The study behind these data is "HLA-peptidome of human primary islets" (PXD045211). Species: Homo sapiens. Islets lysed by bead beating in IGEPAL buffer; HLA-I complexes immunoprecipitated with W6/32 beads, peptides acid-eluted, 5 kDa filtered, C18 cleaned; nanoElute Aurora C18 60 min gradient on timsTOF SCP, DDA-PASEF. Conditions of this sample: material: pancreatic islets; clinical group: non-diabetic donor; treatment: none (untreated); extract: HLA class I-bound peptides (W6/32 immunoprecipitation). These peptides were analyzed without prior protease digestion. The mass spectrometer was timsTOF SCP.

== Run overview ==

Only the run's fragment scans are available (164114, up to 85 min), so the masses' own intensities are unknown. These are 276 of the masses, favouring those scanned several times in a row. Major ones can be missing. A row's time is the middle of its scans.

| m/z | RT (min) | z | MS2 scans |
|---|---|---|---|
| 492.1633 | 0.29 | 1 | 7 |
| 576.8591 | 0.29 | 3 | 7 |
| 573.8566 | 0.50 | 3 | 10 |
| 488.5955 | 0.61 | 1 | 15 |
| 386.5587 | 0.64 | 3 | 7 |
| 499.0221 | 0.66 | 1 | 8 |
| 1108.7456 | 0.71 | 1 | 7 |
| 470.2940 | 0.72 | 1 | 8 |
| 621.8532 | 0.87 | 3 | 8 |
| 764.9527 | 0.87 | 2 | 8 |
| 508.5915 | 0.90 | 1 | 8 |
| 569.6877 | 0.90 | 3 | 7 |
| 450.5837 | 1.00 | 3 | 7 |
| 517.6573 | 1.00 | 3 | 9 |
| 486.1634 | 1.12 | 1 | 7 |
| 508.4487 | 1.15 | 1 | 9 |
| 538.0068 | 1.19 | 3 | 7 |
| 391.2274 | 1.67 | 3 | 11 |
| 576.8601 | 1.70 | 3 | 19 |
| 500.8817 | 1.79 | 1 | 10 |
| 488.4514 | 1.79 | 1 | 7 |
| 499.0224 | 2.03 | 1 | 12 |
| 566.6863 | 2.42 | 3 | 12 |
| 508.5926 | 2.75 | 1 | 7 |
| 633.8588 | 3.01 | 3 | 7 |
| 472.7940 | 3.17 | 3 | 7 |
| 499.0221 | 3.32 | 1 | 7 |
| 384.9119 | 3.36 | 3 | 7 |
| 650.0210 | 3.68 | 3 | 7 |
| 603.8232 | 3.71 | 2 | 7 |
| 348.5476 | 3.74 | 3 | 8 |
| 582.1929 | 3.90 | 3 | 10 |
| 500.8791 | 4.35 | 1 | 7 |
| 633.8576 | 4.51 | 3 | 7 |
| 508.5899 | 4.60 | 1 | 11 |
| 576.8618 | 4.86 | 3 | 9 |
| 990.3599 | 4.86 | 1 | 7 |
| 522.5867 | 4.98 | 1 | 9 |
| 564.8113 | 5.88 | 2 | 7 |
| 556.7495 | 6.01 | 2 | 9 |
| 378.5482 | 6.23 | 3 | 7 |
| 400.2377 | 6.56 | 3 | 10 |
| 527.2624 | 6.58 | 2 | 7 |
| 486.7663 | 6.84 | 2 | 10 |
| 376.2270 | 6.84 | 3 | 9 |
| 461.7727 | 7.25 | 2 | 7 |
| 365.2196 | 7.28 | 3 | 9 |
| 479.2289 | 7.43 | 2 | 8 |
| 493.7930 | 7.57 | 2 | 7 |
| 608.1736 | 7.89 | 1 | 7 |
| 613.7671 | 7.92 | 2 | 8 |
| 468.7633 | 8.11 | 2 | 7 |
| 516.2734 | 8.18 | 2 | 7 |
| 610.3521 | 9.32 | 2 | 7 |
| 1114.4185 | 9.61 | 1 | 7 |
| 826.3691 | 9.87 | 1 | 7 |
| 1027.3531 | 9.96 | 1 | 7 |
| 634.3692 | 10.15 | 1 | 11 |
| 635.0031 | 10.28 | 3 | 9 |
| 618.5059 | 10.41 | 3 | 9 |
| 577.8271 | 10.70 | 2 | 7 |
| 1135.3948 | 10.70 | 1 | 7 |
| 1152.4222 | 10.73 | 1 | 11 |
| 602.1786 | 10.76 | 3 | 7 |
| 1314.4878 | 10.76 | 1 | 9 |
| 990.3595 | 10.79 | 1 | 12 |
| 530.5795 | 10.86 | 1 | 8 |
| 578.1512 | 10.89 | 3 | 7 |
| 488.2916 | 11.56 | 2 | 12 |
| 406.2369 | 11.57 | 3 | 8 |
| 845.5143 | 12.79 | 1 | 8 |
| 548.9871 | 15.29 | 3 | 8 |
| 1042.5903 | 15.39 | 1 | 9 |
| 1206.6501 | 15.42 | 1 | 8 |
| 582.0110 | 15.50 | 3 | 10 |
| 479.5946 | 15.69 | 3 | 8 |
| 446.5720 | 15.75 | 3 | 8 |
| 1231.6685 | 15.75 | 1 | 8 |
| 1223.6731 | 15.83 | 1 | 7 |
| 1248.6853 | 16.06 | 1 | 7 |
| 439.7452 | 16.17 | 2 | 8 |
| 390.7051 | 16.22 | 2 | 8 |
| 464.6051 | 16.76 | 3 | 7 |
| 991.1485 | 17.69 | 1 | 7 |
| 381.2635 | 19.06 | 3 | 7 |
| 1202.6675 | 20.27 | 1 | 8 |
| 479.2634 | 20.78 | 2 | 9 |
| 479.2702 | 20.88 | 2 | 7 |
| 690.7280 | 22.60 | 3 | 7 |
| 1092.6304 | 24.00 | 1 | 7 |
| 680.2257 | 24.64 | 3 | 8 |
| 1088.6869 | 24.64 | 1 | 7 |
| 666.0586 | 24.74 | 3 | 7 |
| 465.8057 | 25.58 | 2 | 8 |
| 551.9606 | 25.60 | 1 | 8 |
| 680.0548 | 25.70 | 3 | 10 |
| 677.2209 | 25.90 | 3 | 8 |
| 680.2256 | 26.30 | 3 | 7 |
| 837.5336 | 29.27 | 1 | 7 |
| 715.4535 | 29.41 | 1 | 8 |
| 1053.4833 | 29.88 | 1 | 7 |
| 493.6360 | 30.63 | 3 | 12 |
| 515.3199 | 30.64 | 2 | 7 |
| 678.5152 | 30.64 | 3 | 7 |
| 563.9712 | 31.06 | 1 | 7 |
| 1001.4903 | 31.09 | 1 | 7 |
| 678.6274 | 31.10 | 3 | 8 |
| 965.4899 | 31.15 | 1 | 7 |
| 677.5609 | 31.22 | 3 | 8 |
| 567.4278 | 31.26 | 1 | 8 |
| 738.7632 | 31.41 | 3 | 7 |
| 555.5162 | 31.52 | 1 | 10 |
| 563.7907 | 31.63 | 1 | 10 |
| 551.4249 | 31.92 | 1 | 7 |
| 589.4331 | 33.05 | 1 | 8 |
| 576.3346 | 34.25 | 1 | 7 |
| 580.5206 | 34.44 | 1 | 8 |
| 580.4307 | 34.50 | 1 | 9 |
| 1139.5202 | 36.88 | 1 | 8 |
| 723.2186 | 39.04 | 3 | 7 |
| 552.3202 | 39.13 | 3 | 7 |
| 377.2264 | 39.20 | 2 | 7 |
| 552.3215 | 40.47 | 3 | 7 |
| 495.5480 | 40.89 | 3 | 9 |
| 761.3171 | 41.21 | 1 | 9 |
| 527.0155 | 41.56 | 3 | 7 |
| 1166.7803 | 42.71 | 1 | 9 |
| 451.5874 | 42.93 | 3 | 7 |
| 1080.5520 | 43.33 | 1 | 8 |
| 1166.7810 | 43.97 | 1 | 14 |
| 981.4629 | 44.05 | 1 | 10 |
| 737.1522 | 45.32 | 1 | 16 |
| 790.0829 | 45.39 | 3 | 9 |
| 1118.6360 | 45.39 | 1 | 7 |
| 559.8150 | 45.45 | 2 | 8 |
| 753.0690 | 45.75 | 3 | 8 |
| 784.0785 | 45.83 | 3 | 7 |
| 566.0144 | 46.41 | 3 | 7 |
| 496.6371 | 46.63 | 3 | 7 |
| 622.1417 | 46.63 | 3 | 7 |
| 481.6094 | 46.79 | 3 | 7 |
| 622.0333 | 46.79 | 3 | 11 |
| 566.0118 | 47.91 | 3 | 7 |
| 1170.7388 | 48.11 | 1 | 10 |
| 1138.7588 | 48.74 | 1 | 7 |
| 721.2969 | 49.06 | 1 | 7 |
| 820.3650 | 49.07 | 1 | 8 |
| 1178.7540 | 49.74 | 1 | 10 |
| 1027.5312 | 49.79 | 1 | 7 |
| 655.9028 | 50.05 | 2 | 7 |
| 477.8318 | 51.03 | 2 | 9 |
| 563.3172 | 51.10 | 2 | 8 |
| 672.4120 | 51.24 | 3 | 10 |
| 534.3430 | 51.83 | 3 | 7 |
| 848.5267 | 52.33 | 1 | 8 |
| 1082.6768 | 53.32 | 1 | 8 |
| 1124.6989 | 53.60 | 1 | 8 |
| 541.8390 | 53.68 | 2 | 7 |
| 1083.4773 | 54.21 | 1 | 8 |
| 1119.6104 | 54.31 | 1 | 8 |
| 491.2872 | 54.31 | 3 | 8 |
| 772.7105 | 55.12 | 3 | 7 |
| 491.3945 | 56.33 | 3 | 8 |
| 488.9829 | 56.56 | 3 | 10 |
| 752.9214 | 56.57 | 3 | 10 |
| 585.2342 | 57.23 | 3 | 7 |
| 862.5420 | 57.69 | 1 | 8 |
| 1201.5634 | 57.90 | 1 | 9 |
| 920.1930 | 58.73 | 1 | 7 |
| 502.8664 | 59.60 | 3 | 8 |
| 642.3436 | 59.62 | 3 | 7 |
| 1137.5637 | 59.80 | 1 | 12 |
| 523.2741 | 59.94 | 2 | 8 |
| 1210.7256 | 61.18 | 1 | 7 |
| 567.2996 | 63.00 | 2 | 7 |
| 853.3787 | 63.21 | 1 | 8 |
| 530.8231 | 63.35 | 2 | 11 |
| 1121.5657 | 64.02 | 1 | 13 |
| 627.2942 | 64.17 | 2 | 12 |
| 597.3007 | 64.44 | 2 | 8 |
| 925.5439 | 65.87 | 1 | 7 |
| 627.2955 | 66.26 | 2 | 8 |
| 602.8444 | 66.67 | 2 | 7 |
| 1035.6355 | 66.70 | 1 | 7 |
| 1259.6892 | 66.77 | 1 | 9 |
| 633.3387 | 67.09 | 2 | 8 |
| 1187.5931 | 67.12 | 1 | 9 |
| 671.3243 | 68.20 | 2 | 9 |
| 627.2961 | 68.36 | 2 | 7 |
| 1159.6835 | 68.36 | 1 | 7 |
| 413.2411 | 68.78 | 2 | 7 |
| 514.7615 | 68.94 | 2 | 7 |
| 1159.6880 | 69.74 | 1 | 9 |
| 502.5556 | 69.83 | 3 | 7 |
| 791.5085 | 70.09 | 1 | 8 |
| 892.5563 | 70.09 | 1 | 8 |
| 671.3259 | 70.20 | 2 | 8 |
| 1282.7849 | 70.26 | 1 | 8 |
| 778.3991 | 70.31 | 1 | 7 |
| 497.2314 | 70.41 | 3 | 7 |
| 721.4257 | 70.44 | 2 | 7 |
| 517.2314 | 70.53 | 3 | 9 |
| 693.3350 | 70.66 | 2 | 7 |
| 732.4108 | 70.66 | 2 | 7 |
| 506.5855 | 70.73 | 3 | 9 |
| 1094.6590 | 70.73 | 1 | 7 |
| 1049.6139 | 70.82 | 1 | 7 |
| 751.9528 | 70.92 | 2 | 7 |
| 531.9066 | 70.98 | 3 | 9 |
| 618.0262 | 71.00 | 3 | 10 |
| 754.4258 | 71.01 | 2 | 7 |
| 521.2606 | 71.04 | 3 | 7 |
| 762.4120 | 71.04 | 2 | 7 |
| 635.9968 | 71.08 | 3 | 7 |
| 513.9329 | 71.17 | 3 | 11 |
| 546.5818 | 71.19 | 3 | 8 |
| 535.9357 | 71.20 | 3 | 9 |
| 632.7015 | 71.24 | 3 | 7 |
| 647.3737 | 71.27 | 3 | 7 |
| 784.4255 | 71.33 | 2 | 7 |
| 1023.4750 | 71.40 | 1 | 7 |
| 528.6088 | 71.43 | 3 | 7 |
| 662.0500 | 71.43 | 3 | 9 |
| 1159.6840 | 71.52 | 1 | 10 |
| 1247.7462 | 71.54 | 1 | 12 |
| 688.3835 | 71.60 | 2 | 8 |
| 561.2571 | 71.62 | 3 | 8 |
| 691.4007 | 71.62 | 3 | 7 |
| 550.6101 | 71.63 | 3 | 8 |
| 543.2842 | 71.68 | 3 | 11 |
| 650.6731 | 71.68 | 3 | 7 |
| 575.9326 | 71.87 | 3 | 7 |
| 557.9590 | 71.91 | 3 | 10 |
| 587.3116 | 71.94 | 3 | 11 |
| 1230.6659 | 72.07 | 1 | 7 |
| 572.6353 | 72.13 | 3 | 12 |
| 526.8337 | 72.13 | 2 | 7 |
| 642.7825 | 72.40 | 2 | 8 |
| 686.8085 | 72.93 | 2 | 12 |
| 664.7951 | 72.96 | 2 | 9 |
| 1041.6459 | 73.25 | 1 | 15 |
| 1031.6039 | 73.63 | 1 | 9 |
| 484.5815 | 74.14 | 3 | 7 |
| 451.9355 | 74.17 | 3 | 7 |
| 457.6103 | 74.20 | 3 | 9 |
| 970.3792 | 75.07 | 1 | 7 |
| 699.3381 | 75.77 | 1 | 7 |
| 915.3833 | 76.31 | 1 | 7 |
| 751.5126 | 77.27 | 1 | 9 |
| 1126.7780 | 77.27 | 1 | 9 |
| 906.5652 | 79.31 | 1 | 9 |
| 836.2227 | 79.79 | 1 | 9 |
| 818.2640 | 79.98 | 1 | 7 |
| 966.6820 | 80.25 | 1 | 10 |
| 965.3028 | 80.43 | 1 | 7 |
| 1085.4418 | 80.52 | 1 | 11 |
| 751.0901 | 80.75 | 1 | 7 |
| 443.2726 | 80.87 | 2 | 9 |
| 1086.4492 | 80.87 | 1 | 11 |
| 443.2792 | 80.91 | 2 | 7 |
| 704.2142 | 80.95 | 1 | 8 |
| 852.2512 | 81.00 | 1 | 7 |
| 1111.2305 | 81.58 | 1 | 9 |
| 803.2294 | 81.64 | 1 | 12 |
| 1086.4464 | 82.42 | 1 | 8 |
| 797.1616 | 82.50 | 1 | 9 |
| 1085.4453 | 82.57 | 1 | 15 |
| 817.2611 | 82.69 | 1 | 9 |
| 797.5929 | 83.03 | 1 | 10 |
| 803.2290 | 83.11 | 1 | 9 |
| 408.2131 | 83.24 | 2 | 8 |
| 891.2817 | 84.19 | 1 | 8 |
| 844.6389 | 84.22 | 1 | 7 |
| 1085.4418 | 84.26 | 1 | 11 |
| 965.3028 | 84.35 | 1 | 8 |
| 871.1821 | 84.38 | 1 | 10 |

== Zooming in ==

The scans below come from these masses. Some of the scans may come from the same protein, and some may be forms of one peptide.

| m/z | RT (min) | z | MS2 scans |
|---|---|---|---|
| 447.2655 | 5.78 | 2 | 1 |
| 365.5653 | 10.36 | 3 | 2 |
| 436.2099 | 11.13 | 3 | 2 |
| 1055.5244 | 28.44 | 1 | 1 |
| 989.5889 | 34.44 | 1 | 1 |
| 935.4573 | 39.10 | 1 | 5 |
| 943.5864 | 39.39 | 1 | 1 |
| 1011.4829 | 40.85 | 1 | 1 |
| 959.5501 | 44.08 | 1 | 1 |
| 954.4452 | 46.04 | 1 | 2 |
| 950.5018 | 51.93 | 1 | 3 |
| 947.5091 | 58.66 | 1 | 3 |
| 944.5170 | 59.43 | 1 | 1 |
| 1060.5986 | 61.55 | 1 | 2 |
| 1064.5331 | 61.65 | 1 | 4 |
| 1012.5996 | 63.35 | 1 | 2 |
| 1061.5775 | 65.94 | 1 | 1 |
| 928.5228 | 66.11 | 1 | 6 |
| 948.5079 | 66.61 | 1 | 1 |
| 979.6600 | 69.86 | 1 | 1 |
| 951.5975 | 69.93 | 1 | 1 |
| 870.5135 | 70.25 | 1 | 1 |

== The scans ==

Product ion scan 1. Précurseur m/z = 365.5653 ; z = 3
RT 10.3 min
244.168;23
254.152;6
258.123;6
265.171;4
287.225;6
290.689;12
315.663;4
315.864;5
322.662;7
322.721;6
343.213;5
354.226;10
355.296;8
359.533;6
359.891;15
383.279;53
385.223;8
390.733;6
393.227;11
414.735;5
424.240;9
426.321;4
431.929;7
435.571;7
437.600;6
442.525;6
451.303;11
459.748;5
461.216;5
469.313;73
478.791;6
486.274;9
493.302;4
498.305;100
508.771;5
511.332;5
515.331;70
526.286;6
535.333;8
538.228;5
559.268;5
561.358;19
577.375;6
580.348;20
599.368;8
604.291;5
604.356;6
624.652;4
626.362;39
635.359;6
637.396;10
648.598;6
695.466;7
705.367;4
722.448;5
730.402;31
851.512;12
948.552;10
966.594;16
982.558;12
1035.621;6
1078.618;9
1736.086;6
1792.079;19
Top candidate: RLLDQPKPK (confidence 99%)
Protein: FERM, ARHGEF and pleckstrin domain-containing protein 2 (FARP2, O94887)
Annotation: y2 at 244.17 | prec-NH3+++ at 359.89 | b3 at 383.28 | y4-H2O at 451.30 | y4 at 469.31 | b4 at 498.31 | y5-NH3 at 580.35 | b5 at 626.36 | b7 at 851.51 | b8 at 948.55

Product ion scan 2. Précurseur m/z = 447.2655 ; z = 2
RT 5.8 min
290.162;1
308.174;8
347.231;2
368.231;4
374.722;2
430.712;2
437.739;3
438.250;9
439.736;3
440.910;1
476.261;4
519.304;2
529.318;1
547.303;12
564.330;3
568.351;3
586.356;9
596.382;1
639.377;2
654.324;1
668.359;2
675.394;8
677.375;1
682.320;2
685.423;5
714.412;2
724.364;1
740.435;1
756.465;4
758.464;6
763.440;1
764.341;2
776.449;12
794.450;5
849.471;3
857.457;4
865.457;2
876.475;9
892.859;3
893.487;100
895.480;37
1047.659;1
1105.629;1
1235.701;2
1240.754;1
Top candidate: HAVPAAKTV (confidence 99%)
Protein: Fibroblast growth factor receptor 1 (FGFR1, P11362)
Annotation: b3-H2O at 290.16 | b3 at 308.17 | y3 at 347.23 | int(PAAK) at 368.23 | prec-H2O++ at 438.25 | b5 at 476.26 | a6 at 519.30 | b6 at 547.30 | y6-H2O at 568.35 | y6 at 586.36 | b7 at 675.39 | y7 at 685.42 | y8 at 756.47 | b8 at 776.45

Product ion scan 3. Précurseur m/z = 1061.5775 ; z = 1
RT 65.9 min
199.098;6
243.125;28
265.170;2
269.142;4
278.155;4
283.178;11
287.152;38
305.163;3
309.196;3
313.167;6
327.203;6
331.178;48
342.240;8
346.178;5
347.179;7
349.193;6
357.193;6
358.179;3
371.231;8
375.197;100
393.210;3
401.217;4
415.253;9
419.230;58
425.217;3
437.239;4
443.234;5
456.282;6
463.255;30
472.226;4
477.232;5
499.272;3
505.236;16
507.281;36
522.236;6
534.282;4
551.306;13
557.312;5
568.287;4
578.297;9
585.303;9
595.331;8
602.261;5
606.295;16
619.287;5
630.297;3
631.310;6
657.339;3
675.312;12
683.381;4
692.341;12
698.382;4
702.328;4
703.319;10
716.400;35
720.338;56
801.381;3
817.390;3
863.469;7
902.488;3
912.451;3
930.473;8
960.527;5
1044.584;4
Top candidate: TPFPYNPLI (confidence 99%)
Protein: Nuclear receptor corepressor 2 (NCOR2, Q9Y618)
Annotation: y3 at 342.24 | b3 at 346.18 | b4-H2O at 425.22 | b4 at 443.23 | y4 at 456.28 | int(PYNP) at 472.23 | int(FPYN) at 522.24 | a5 at 578.30 | int(PYNPL) at 585.30 | b5 at 606.30 | int(PFPYN) at 619.29 | a6 at 692.34 | b6-H2O at 702.33 | y6 at 716.40 | b6 at 720.34 | b7 at 817.39 | y7 at 863.47 | a8 at 902.49 | b8 at 930.47 | y8 at 960.53

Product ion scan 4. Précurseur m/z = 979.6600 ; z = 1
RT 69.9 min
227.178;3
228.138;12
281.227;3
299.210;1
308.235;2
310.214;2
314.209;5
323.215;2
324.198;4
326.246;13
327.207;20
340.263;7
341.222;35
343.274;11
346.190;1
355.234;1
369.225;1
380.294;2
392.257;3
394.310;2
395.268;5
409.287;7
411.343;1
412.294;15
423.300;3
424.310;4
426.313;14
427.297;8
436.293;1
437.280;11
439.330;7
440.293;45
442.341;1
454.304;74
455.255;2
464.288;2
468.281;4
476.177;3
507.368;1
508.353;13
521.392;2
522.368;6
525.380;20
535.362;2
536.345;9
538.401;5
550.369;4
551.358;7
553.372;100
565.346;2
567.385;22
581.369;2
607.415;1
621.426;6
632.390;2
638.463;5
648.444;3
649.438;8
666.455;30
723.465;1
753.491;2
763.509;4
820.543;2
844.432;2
Top candidate: ILVQVIPVV (confidence 99%)
Protein: Interferon regulatory factor 6 (IRF6, O14896)
Annotation: b2 at 227.18 | int(VQ) at 228.14 | int(VIP) at 310.21 | y3 at 314.21 | b3 at 326.25 | int(VQV) at 327.21 | int(LVQ) at 341.22 | y4-H2O at 409.29 | a4 at 426.31 | y4 at 427.30 | b4-H2O at 436.29 | b4-NH3 at 437.28 | int(LVQV) at 440.29 | b4 at 454.30 | a5 at 525.38 | b5-H2O at 535.36 | b5-NH3 at 536.35 | b5 at 553.37 | a6 at 638.46 | b6-H2O at 648.44 | b6-NH3 at 649.44 | b6 at 666.46 | y7 at 753.49 | b7 at 763.51

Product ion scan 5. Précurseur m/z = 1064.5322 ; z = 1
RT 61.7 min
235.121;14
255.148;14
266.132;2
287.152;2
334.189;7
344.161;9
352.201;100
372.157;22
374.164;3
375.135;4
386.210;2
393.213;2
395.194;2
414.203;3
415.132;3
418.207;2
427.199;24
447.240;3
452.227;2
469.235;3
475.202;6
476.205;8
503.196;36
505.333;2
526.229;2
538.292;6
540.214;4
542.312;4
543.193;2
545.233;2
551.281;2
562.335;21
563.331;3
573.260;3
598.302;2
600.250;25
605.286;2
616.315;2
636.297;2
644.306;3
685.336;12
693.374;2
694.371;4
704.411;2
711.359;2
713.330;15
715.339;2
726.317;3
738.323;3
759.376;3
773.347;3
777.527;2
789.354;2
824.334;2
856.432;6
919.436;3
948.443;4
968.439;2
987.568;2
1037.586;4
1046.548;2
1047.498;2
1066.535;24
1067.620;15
Top candidate: [Gln->pyro-Glu]-QPYMPIPHV (confidence 99%)
Protein: Inner nuclear membrane protein Man1 (LEMD3, Q9Y2U8)
Annotation: int(PH) at 235.12 | y2 at 255.15 | y3-H2O at 334.19 | a3 at 344.16 | y3 at 352.20 | b3 at 372.16 | a4 at 475.20 | b4 at 503.20 | y5 at 562.34 | y5 M+1 at 563.33 | b5 at 600.25 | a6 at 685.34 | y6 at 693.37 | b6 at 713.33 | y7 at 856.43 | prec-NH3 at 1047.50

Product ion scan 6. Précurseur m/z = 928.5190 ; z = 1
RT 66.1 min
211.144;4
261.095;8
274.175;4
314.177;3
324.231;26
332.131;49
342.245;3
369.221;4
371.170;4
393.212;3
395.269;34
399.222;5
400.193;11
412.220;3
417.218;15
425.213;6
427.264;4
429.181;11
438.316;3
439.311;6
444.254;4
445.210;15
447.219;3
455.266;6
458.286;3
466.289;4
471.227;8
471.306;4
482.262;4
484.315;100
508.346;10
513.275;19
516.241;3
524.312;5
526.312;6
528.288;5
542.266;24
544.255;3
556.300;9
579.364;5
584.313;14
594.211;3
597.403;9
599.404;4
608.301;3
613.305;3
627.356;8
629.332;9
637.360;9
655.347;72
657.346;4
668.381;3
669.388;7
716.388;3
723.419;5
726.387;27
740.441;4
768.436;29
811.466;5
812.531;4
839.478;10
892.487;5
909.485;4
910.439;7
Top candidate: MEALPLLAA (confidence 99%)
Protein: Peroxiredoxin-4 (PRDX4, Q13162)
Annotation: int(LP) at 211.14 | b2 at 261.10 | y3 at 274.18 | int(LPL) at 324.23 | b3 at 332.13 | int(ALPL) at 395.27 | a4 at 417.22 | b4 at 445.21 | y5 at 484.32 | b5 at 542.27 | y6 at 597.40 | a6 at 627.36 | b6-H2O at 637.36 | b6 at 655.35 | a7 at 740.44 | b7 at 768.44 | b8 at 839.48
Apparently also in the isolation window: IEALELLGA, 1+, precursor 928.54. Ions: b3 at 314.18 | b4 at 427.26 | b5 at 556.30 | b6 at 669.39

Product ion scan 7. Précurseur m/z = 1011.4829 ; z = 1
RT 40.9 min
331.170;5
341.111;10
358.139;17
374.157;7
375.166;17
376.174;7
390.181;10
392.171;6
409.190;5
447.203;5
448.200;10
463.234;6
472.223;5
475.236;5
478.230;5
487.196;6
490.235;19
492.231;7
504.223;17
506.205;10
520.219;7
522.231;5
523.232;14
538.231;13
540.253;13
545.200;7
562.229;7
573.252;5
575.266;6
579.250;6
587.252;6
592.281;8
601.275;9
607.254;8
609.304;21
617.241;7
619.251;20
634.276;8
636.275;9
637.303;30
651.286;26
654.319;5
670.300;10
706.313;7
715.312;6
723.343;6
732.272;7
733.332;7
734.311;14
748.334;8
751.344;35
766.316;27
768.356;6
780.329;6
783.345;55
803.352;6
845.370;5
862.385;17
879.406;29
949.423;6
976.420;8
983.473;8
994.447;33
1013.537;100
Top candidate: VEFGGFNQN (confidence 90%)
Protein: Lysine-specific demethylase 4A (KDM4A, O75164)
Annotation: y3 at 375.17 | y3 M+1 at 376.17 | int(FNQ) at 390.18 | int(FGGF) at 409.19 | int(GFNQ) at 447.20 | b5-H2O at 472.22 | b5 at 490.24 | y4-H2O at 504.22 | y4 at 522.23 | y5-NH3 at 562.23 | y5 at 579.25 | a6 at 609.30 | y6-NH3 at 619.25 | y6 at 636.28 | b6 at 637.30 | a7 at 723.34 | b7-H2O at 733.33 | b7-NH3 at 734.31 | b7 at 751.34 | y7-NH3 at 766.32 | y7 at 783.35 | b8-NH3 at 862.39 | b8 at 879.41 | prec-NH3 at 994.45

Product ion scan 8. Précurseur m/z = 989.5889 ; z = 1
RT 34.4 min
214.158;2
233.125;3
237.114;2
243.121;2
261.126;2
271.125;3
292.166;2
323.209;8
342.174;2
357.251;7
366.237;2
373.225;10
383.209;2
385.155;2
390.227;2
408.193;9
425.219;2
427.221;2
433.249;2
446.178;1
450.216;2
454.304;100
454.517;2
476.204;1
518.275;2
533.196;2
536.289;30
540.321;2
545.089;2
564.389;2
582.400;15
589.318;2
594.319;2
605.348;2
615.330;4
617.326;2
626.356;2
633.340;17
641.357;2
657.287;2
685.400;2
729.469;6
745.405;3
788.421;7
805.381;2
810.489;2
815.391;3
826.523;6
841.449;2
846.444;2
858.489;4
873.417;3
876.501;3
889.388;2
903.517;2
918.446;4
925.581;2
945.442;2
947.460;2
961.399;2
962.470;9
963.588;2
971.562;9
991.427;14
Top candidate: YPFKPPKI (confidence 99%)
Protein: Ubiquitin-conjugating enzyme E2 D1 (UBE2D1, P51668) (or a close relative)
Annotation: b2 at 261.13 | int(KPP) at 323.21 | y3 at 357.25 | int(PFK) at 373.23 | b3 at 408.19 | y4 at 454.30 | b4-H2O at 518.28 | b4 at 536.29 | y5 at 582.40 | a5 at 605.35 | b5-H2O at 615.33 | b5 at 633.34 | y6 at 729.47 | y7 at 826.52 | b7 at 858.49

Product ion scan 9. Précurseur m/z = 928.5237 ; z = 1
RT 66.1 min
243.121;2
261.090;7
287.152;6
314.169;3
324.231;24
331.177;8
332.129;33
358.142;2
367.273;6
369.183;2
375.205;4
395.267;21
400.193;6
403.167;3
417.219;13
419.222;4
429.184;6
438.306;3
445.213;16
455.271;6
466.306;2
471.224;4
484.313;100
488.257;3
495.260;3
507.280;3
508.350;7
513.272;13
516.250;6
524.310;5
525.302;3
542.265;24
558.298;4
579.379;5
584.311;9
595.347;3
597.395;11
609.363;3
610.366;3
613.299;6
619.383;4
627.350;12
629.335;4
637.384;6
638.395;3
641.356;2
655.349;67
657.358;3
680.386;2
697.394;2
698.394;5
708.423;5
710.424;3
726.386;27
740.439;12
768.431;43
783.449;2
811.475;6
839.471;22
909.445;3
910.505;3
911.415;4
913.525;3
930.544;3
Same precursor as scan 6 and at about the same time. The peaks in common include that scan's b3, b4, b5, b6, b7, b8, y5 and y6.
Top candidate: MEALPLLAA (confidence 99%)
Protein: Peroxiredoxin-4 (PRDX4, Q13162)
Annotation: b2 at 261.09 | int(EAL) at 314.17 | int(LPL) at 324.23 | b3 at 332.13 | int(ALPL) at 395.27 | a4 at 417.22 | b4 at 445.21 | y5 at 484.31 | b5 at 542.27 | y6 at 597.40 | a6 at 627.35 | b6 at 655.35 | a7 at 740.44 | b7 at 768.43 | a8 at 811.48 | b8 at 839.47 | prec-H2O at 910.51

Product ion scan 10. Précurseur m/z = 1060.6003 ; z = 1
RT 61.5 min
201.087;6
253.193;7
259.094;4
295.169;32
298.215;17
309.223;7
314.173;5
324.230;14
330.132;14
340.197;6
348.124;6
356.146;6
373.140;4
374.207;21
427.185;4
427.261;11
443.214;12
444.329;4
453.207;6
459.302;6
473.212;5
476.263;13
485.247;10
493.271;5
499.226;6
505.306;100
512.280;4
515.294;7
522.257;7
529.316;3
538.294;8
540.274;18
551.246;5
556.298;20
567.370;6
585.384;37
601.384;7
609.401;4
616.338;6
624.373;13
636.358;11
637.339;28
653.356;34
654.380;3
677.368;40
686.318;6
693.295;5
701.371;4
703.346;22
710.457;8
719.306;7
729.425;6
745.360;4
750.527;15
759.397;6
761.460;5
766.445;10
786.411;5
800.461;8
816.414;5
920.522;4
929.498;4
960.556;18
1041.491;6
Top candidate: ILAEEPIYI (confidence 95%)
Protein: NACHT, LRR and PYD domains-containing protein 2 (NLRP2, Q9NX02)
Annotation: y2 at 295.17 | b3 at 298.22 | int(LAE) at 314.17 | int(AEE) at 330.13 | int(EEP) at 356.15 | int(PIY) at 374.21 | int(AEEP) at 427.19 | b4 at 427.26 | int(LAEE) at 443.21 | y4 at 505.31 | b5-H2O at 538.29 | b5 at 556.30 | y5-H2O at 616.34 | b6 at 653.36 | y6-H2O at 745.36 | b7 at 766.45 | y7-H2O at 816.41 | b8 at 929.50

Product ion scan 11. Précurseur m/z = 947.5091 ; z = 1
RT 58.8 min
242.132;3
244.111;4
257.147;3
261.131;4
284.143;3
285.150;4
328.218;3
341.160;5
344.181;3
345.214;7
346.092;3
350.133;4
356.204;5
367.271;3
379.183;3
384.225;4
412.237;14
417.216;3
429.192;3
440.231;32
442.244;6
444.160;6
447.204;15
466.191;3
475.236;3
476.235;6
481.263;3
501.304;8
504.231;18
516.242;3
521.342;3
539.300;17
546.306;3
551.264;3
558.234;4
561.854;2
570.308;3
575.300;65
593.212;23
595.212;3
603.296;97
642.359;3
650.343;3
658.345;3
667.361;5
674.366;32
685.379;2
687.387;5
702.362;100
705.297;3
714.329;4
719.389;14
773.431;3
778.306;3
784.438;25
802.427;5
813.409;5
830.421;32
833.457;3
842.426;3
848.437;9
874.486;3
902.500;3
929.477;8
Top candidate: YPWGVVQV (confidence 99%)
Protein: Septin-11 (SEPTIN11, Q9NVA2) (or a close relative)
Annotation: int(WG) at 244.11 | int(PW) at 284.14 | int(PWG) at 341.16 | y3 at 345.21 | int(GVVQ) at 384.23 | int(PWGV) at 440.23 | int(WGVV) at 442.24 | b3 at 447.20 | a4 at 476.24 | y5 at 501.30 | b4 at 504.23 | int(PWGVV) at 539.30 | a5 at 575.30 | b5 at 603.30 | int(PWGVVQ) at 667.36 | a6 at 674.37 | y6 at 687.39 | b6 at 702.36 | y7 at 784.44 | a7 at 802.43 | b7 at 830.42

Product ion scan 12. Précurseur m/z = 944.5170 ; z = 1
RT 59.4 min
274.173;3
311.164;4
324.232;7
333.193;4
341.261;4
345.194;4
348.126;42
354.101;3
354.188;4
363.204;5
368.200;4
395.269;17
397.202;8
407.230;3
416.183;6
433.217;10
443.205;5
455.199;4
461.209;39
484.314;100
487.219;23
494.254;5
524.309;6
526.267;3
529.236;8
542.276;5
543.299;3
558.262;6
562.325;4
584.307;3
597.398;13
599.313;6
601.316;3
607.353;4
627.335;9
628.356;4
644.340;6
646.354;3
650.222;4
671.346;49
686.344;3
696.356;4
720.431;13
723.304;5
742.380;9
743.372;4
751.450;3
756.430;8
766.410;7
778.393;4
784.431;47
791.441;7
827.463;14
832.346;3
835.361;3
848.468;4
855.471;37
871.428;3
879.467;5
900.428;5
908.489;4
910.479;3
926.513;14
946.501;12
Against scan 9, the neutral mass is about 15.99 Da heavier. Recurring here: scan 9's y5 and y6. Moved by the same mass: that scan's b3 to 348.13, b4 to 461.21, b5 to 558.26, b6 to 671.35, b7 to 784.43.
Top candidate: M[Oxidation]EALPLLAA (confidence 98%)
Protein: Peroxiredoxin-4 (PRDX4, Q13162)
Annotation: y3 at 274.17 | int(LPL) at 324.23 | b3 at 348.13 | int(ALPL) at 395.27 | a4 at 433.22 | b4-H2O at 443.21 | b4 at 461.21 | y5 at 484.31 | b5 at 558.26 | y6 at 597.40 | b6-CH4SO at 607.35 | b6 at 671.35 | b7-CH4SO at 720.43 | a7 at 756.43 | b7-H2O at 766.41 | b7 at 784.43 | a8 at 827.46 | b8 at 855.47 | prec-H2O at 926.51

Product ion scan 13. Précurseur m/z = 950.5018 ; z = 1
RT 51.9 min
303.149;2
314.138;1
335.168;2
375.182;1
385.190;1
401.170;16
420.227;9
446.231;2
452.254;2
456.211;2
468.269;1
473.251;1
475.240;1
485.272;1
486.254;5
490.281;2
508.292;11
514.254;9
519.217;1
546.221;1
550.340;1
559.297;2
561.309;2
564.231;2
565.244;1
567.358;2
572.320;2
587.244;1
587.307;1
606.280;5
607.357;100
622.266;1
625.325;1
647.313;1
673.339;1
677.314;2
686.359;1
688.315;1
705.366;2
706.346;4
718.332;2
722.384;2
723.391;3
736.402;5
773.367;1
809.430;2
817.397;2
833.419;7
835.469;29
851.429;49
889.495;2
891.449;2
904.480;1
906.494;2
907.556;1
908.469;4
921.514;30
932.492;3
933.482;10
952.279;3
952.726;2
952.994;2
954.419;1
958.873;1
Top candidate: DIDGIYRV (confidence 99%)
Protein: Rho GTPase-activating protein 12 (ARHGAP12, Q8IWW6)
Annotation: b4 at 401.17 | a5 at 486.25 | int(GIYR) at 490.28 | b5 at 514.25 | y4 at 550.34 | y5 at 607.36 | b6 at 677.31 | y6-NH3 at 705.37 | y6 at 722.38 | b7 at 833.42 | y7 at 835.47 | prec-H2O at 932.49 | prec-NH3 at 933.48

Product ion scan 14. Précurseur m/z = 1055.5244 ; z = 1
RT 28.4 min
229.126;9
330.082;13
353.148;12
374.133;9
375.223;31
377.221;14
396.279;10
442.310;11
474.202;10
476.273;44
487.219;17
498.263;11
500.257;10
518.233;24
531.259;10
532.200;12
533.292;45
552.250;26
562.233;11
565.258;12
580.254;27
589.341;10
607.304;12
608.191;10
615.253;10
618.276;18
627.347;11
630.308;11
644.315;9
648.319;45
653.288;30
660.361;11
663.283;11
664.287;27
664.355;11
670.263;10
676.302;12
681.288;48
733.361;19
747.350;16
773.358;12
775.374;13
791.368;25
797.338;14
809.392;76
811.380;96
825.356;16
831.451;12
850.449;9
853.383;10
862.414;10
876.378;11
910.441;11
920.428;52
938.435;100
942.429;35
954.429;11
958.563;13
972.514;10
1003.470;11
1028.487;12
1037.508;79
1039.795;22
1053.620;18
Top candidate: LMYDGTKEV (confidence 99%)
Protein: Interferon regulatory factor 6 (IRF6, O14896)
Annotation: y3 at 375.22 | y4 at 476.27 | y5 at 533.29 | a5 at 552.25 | b5-H2O at 562.23 | b5 at 580.25 | y6-H2O at 630.31 | y6 at 648.32 | a6 at 653.29 | b6-H2O at 663.28 | b6 at 681.29 | b7-H2O at 791.37 | b7 at 809.39 | y7 at 811.38 | a8 at 910.44 | b8-H2O at 920.43 | b8 at 938.44 | y8 at 942.43 | prec-H2O at 1037.51

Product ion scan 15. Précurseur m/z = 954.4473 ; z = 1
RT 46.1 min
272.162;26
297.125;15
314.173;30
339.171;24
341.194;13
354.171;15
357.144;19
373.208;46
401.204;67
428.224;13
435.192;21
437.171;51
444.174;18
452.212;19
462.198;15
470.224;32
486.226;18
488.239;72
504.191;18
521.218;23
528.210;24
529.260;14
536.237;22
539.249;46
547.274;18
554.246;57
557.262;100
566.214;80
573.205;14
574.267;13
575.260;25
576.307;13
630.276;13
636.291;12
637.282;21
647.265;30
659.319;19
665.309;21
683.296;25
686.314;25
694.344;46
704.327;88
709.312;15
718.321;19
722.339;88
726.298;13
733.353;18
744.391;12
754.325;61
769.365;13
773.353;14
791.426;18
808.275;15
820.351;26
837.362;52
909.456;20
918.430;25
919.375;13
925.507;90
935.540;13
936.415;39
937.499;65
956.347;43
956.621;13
Top candidate: SLAESSFDV (confidence 99%)
Protein: UDP-glucuronosyltransferase 1A1 (UGT1A1, P22309)
Annotation: b3 at 272.16 | int(LAE) at 314.17 | a4 at 373.21 | b4 at 401.20 | int(SSFD) at 437.17 | b5-H2O at 470.22 | b5 at 488.24 | y5-H2O at 536.24 | a6 at 547.27 | y5 at 554.25 | b6-H2O at 557.26 | b6 at 575.26 | y6 at 683.30 | a7 at 694.34 | b7-H2O at 704.33 | b7 at 722.34 | y7 at 754.33 | b8 at 837.36

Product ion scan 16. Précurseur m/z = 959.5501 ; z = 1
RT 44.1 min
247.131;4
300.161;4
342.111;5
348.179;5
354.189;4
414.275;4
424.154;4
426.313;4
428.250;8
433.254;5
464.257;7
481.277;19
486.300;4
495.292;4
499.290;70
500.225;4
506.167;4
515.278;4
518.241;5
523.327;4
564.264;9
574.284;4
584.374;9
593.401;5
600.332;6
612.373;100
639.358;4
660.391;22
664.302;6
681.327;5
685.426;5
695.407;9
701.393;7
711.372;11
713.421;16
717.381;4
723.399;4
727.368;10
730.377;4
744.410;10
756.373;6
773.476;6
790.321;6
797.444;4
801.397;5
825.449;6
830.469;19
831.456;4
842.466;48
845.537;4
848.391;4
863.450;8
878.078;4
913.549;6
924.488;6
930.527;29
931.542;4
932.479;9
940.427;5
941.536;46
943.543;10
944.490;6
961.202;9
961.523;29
Top candidate: DALKAITEV (confidence 95%)
Protein: FERM, ARHGEF and pleckstrin domain-containing protein 2 (FARP2, O94887)
Annotation: y2 at 247.13 | b3 at 300.16 | y3 at 348.18 | int(KAIT) at 414.28 | int(LKAI) at 426.31 | b4 at 428.25 | b5-H2O at 481.28 | b5 at 499.29 | a6 at 584.37 | b6 at 612.37 | y6 at 660.39 | a7 at 685.43 | b7-H2O at 695.41 | b7 at 713.42 | y7 at 773.48 | b8-NH3 at 825.45 | b8 at 842.47 | prec-H2O at 941.54

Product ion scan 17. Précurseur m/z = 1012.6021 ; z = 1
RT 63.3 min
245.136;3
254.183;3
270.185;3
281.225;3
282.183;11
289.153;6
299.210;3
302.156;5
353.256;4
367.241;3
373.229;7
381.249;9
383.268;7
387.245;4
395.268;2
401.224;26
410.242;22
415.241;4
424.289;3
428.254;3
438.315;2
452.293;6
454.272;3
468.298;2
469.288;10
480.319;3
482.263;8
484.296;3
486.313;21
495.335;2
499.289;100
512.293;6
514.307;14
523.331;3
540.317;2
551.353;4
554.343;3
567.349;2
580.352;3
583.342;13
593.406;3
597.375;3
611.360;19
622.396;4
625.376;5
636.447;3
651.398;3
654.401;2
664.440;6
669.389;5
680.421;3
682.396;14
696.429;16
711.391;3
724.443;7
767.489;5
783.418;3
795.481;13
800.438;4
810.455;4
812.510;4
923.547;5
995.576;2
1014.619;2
Top candidate: VLMGLPLAQA (confidence 99%)
Protein: Ly-6/neurotoxin-like protein 1 (LYNX1, P0DP58)
Annotation: int(LM) at 245.14 | int(PLA) at 282.18 | y3 at 289.15 | int(LMG) at 302.16 | a4 at 373.23 | int(GLPL) at 381.25 | int(LPLA) at 395.27 | b4 at 401.22 | int(PLAQ) at 410.24 | int(LMGL) at 415.24 | y5-NH3 at 482.26 | a5 at 486.31 | y5 at 499.29 | b5 at 514.31 | b6 at 611.36 | y7 at 669.39 | b7 at 724.44 | a8 at 767.49 | y8-NH3 at 783.42 | b8 at 795.48 | y8 at 800.44 | b9 at 923.55 | prec-NH3 at 995.58

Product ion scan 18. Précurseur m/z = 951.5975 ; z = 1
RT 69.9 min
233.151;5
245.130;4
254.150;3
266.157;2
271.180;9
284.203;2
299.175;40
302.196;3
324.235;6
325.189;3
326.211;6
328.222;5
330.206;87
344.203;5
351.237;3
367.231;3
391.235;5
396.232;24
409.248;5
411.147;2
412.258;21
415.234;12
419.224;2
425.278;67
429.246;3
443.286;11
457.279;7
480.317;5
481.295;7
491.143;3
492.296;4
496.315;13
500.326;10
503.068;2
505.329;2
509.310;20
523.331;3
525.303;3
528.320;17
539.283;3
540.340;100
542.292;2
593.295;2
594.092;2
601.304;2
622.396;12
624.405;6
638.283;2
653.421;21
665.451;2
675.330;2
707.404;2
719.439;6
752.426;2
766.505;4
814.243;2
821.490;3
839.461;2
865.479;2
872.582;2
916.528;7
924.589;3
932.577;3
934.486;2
Top candidate: NAIIPLPTI (confidence 99%)
Protein: Eukaryotic translation initiation factor 2-alpha kinase 3 (EIF2AK3, Q9NZJ5)
Annotation: y2 at 233.15 | a3 at 271.18 | b3 at 299.18 | int(IIP) at 324.24 | y3 at 330.21 | int(PLPT) at 409.25 | b4 at 412.26 | y4-H2O at 425.28 | y4 at 443.29 | b5-NH3 at 492.30 | b5 at 509.31 | y5 at 540.34 | b6 at 622.40 | y6 at 653.42 | b7 at 719.44 | y7 at 766.51
Apparently also in the isolation window: IPFVAPPLV, 1+, precursor 952.58. Ions: y3 at 328.22 | b4 at 457.28 | y5 at 496.32 | b5 at 528.32

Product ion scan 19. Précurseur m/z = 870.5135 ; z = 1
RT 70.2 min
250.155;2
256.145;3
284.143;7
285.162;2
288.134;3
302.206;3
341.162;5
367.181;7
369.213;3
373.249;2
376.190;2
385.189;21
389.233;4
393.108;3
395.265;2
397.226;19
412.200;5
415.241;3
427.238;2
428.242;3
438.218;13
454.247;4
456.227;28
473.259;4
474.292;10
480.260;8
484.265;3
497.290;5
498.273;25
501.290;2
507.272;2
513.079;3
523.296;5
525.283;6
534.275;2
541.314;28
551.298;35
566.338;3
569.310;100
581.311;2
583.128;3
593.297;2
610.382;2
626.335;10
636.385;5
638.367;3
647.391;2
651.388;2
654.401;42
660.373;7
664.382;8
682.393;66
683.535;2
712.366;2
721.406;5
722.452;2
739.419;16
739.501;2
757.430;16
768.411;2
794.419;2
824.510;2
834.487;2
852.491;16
Top candidate: LPWTALGL (confidence 99%)
Protein: von Willebrand factor A domain-containing protein 1 (VWA1, Q6PCB0)
Annotation: int(PW-CO) at 256.15 | int(PW) at 284.14 | int(WT) at 288.13 | y3 at 302.21 | int(PWT-H2O) at 367.18 | y4 at 373.25 | int(PWT) at 385.19 | b3 at 397.23 | int(PWTA) at 456.23 | y5 at 474.29 | b4-H2O at 480.26 | b4 at 498.27 | a5 at 541.31 | b5-H2O at 551.30 | b5 at 569.31 | int(PWTALG) at 626.34 | a6 at 654.40 | y6 at 660.37 | b6-H2O at 664.38 | b6 at 682.39 | b7-H2O at 721.41 | b7 at 739.42 | y7 at 757.43 | prec-H2O at 852.49

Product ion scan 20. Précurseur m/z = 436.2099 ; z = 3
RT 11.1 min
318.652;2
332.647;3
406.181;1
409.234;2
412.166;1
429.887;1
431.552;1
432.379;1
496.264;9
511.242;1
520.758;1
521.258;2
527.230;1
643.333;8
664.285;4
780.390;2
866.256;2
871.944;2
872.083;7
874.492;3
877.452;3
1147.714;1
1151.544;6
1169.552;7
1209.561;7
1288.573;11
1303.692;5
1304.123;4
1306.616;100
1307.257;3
Top candidate: HEYPHFSHRP (confidence 99%)
Protein: 2'-5'-oligoadenylate synthase 1 (OAS1, P00973)
Annotation: b5++ at 332.65 | b6++ at 406.18 | y3 at 409.23 | b3-H2O at 412.17 | y4 at 496.26 | y8++ at 520.76 | b4 at 527.23 | y5 at 643.33 | b5 at 664.29 | y6 at 780.39 | y7 at 877.45 | y9-H2O at 1151.54 | y9 at 1169.55 | prec at 1306.62

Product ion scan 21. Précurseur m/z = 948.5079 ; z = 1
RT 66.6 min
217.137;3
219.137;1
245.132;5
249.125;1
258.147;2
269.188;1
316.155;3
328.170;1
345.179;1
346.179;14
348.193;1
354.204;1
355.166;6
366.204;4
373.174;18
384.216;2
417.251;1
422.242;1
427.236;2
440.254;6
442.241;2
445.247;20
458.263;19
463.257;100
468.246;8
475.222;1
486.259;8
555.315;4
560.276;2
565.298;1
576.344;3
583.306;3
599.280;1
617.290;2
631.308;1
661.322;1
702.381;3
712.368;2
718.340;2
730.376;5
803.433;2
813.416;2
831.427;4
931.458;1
Top candidate: SLDGIPFTV (confidence 99%)
Protein: Lipoma-preferred partner (LPP, Q93052)
Annotation: int(PF-CO) at 217.14 | y2 at 219.14 | int(PF) at 245.13 | int(FT) at 249.13 | b3 at 316.16 | int(PFT-H2O) at 328.17 | a4 at 345.18 | int(PFT) at 346.18 | y3-H2O at 348.19 | b4-H2O at 355.17 | y3 at 366.20 | b4 at 373.17 | y4-H2O at 445.25 | a5 at 458.26 | y4 at 463.26 | b5-H2O at 468.25 | b5 at 486.26 | a6 at 555.32 | b6-H2O at 565.30 | y5 at 576.34 | b6 at 583.31 | a7 at 702.38 | b7-H2O at 712.37 | b7 at 730.38 | a8 at 803.43 | b8-H2O at 813.42 | b8 at 831.43

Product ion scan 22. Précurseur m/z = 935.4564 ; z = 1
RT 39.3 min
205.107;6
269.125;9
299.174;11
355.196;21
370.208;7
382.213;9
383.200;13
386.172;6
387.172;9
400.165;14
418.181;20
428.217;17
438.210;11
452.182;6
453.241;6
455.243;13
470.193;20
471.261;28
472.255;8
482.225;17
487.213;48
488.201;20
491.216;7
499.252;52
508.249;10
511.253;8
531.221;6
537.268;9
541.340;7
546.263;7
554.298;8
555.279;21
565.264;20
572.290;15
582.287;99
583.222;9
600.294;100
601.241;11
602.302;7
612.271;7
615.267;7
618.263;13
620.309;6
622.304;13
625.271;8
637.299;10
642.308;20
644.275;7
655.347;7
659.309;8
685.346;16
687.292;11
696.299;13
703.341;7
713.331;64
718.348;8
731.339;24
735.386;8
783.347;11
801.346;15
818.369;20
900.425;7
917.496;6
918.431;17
Top candidate: AEINATMSV (confidence 99%)
Protein: Septin-11 (SEPTIN11, Q9NVA2)
Annotation: int(INA) at 299.17 | int(NATM) at 418.18 | b4 at 428.22 | a5 at 471.26 | b5-NH3 at 482.23 | b5 at 499.25 | y5 at 508.25 | b6-H2O at 582.29 | b6 at 600.29 | y6 at 622.30 | a7 at 703.34 | b7-H2O at 713.33 | y7-NH3 at 718.35 | b7 at 731.34 | y7 at 735.39 | b8-NH3 at 801.35 | b8 at 818.37 | prec-NH3 at 918.43

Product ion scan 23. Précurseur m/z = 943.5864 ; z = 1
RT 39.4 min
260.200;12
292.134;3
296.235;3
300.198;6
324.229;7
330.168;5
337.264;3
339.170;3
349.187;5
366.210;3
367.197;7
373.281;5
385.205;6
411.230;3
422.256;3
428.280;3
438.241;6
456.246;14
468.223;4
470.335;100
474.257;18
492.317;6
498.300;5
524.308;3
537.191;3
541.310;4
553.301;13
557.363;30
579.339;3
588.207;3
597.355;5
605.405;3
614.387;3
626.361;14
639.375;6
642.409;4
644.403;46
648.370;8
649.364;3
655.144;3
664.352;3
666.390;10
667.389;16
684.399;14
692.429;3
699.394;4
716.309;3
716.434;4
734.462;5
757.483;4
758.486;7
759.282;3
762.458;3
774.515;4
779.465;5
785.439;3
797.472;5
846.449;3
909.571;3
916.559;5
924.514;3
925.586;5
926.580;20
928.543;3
Top candidate: SVISSPLLK (confidence 99%)
Protein: Bromodomain-containing protein 2 (BRD2, P25440)
Annotation: y2 at 260.20 | b3 at 300.20 | int(PLL) at 324.23 | y3 at 373.28 | int(ISSP) at 385.21 | b5-H2O at 456.25 | y4 at 470.34 | b5 at 474.26 | b6-H2O at 553.30 | y5 at 557.36 | y6 at 644.40 | b7-H2O at 666.39 | b7 at 684.40 | y7 at 757.48 | b8-H2O at 779.47 | b8 at 797.47 | prec-H2O at 925.59 | prec-NH3 at 926.58

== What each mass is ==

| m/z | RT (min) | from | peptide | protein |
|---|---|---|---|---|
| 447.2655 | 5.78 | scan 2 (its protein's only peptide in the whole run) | HAVPAAKTV | FGFR1 (rests on one peptide) |
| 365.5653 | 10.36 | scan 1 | RLLDQPKPK | FARP2 |
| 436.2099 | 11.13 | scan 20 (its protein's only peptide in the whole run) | HEYPHFSHRP | OAS1 (rests on one peptide) |
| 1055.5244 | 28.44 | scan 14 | LMYDGTKEV | IRF6 |
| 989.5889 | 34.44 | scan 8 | YPFKPPKI | UBE2D1 (or a close relative) |
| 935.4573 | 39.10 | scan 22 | AEINATMSV | SEPTIN11 |
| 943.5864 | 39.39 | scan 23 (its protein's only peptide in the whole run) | SVISSPLLK | BRD2 (rests on one peptide) |
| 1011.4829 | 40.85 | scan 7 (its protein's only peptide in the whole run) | VEFGGFNQN | KDM4A (rests on one peptide) |
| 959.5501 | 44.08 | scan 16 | DALKAITEV | FARP2 |
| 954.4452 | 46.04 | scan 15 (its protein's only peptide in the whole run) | SLAESSFDV | UGT1A1 (rests on one peptide) |
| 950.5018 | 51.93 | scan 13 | DIDGIYRV | ARHGAP12 |
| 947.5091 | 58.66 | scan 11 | YPWGVVQV | SEPTIN11 (or a close relative) |
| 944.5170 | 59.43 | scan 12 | M[Oxidation]EALPLLAA | PRDX4 |
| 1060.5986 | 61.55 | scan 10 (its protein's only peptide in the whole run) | ILAEEPIYI | NLRP2 (rests on one peptide) |
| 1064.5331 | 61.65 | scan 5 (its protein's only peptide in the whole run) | [Gln->pyro-Glu]-QPYMPIPHV | LEMD3 (rests on one peptide) |
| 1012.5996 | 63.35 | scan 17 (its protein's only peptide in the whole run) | VLMGLPLAQA | LYNX1 (rests on one peptide) |
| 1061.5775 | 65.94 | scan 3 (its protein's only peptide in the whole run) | TPFPYNPLI | NCOR2 (rests on one peptide) |
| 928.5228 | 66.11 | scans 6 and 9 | MEALPLLAA | PRDX4 |
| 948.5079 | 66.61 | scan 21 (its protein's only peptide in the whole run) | SLDGIPFTV | LPP (rests on one peptide) |
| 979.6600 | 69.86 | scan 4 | ILVQVIPVV | IRF6 |
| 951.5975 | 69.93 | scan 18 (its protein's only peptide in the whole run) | NAIIPLPTI | EIF2AK3 (rests on one peptide) |
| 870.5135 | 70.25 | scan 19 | LPWTALGL | VWA1 |

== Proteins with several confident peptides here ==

- Scans 1 and 16: 2 peptides of FERM, ARHGEF and pleckstrin domain-containing protein 2 (FARP2, O94887). These scans cover residues 321-329 and 711-719 of its 1054 residues.
- Scans 4 and 14: 2 peptides of Interferon regulatory factor 6 (IRF6, O14896). These scans cover residues 95-103 and 390-398 of its 467 residues.
- Scans 11 and 22: 2 peptides of Septin-11 (SEPTIN11, Q9NVA2). These scans cover residues 222-230 and 255-262 of its 429 residues. 1 of the peptides could also come from a close relative.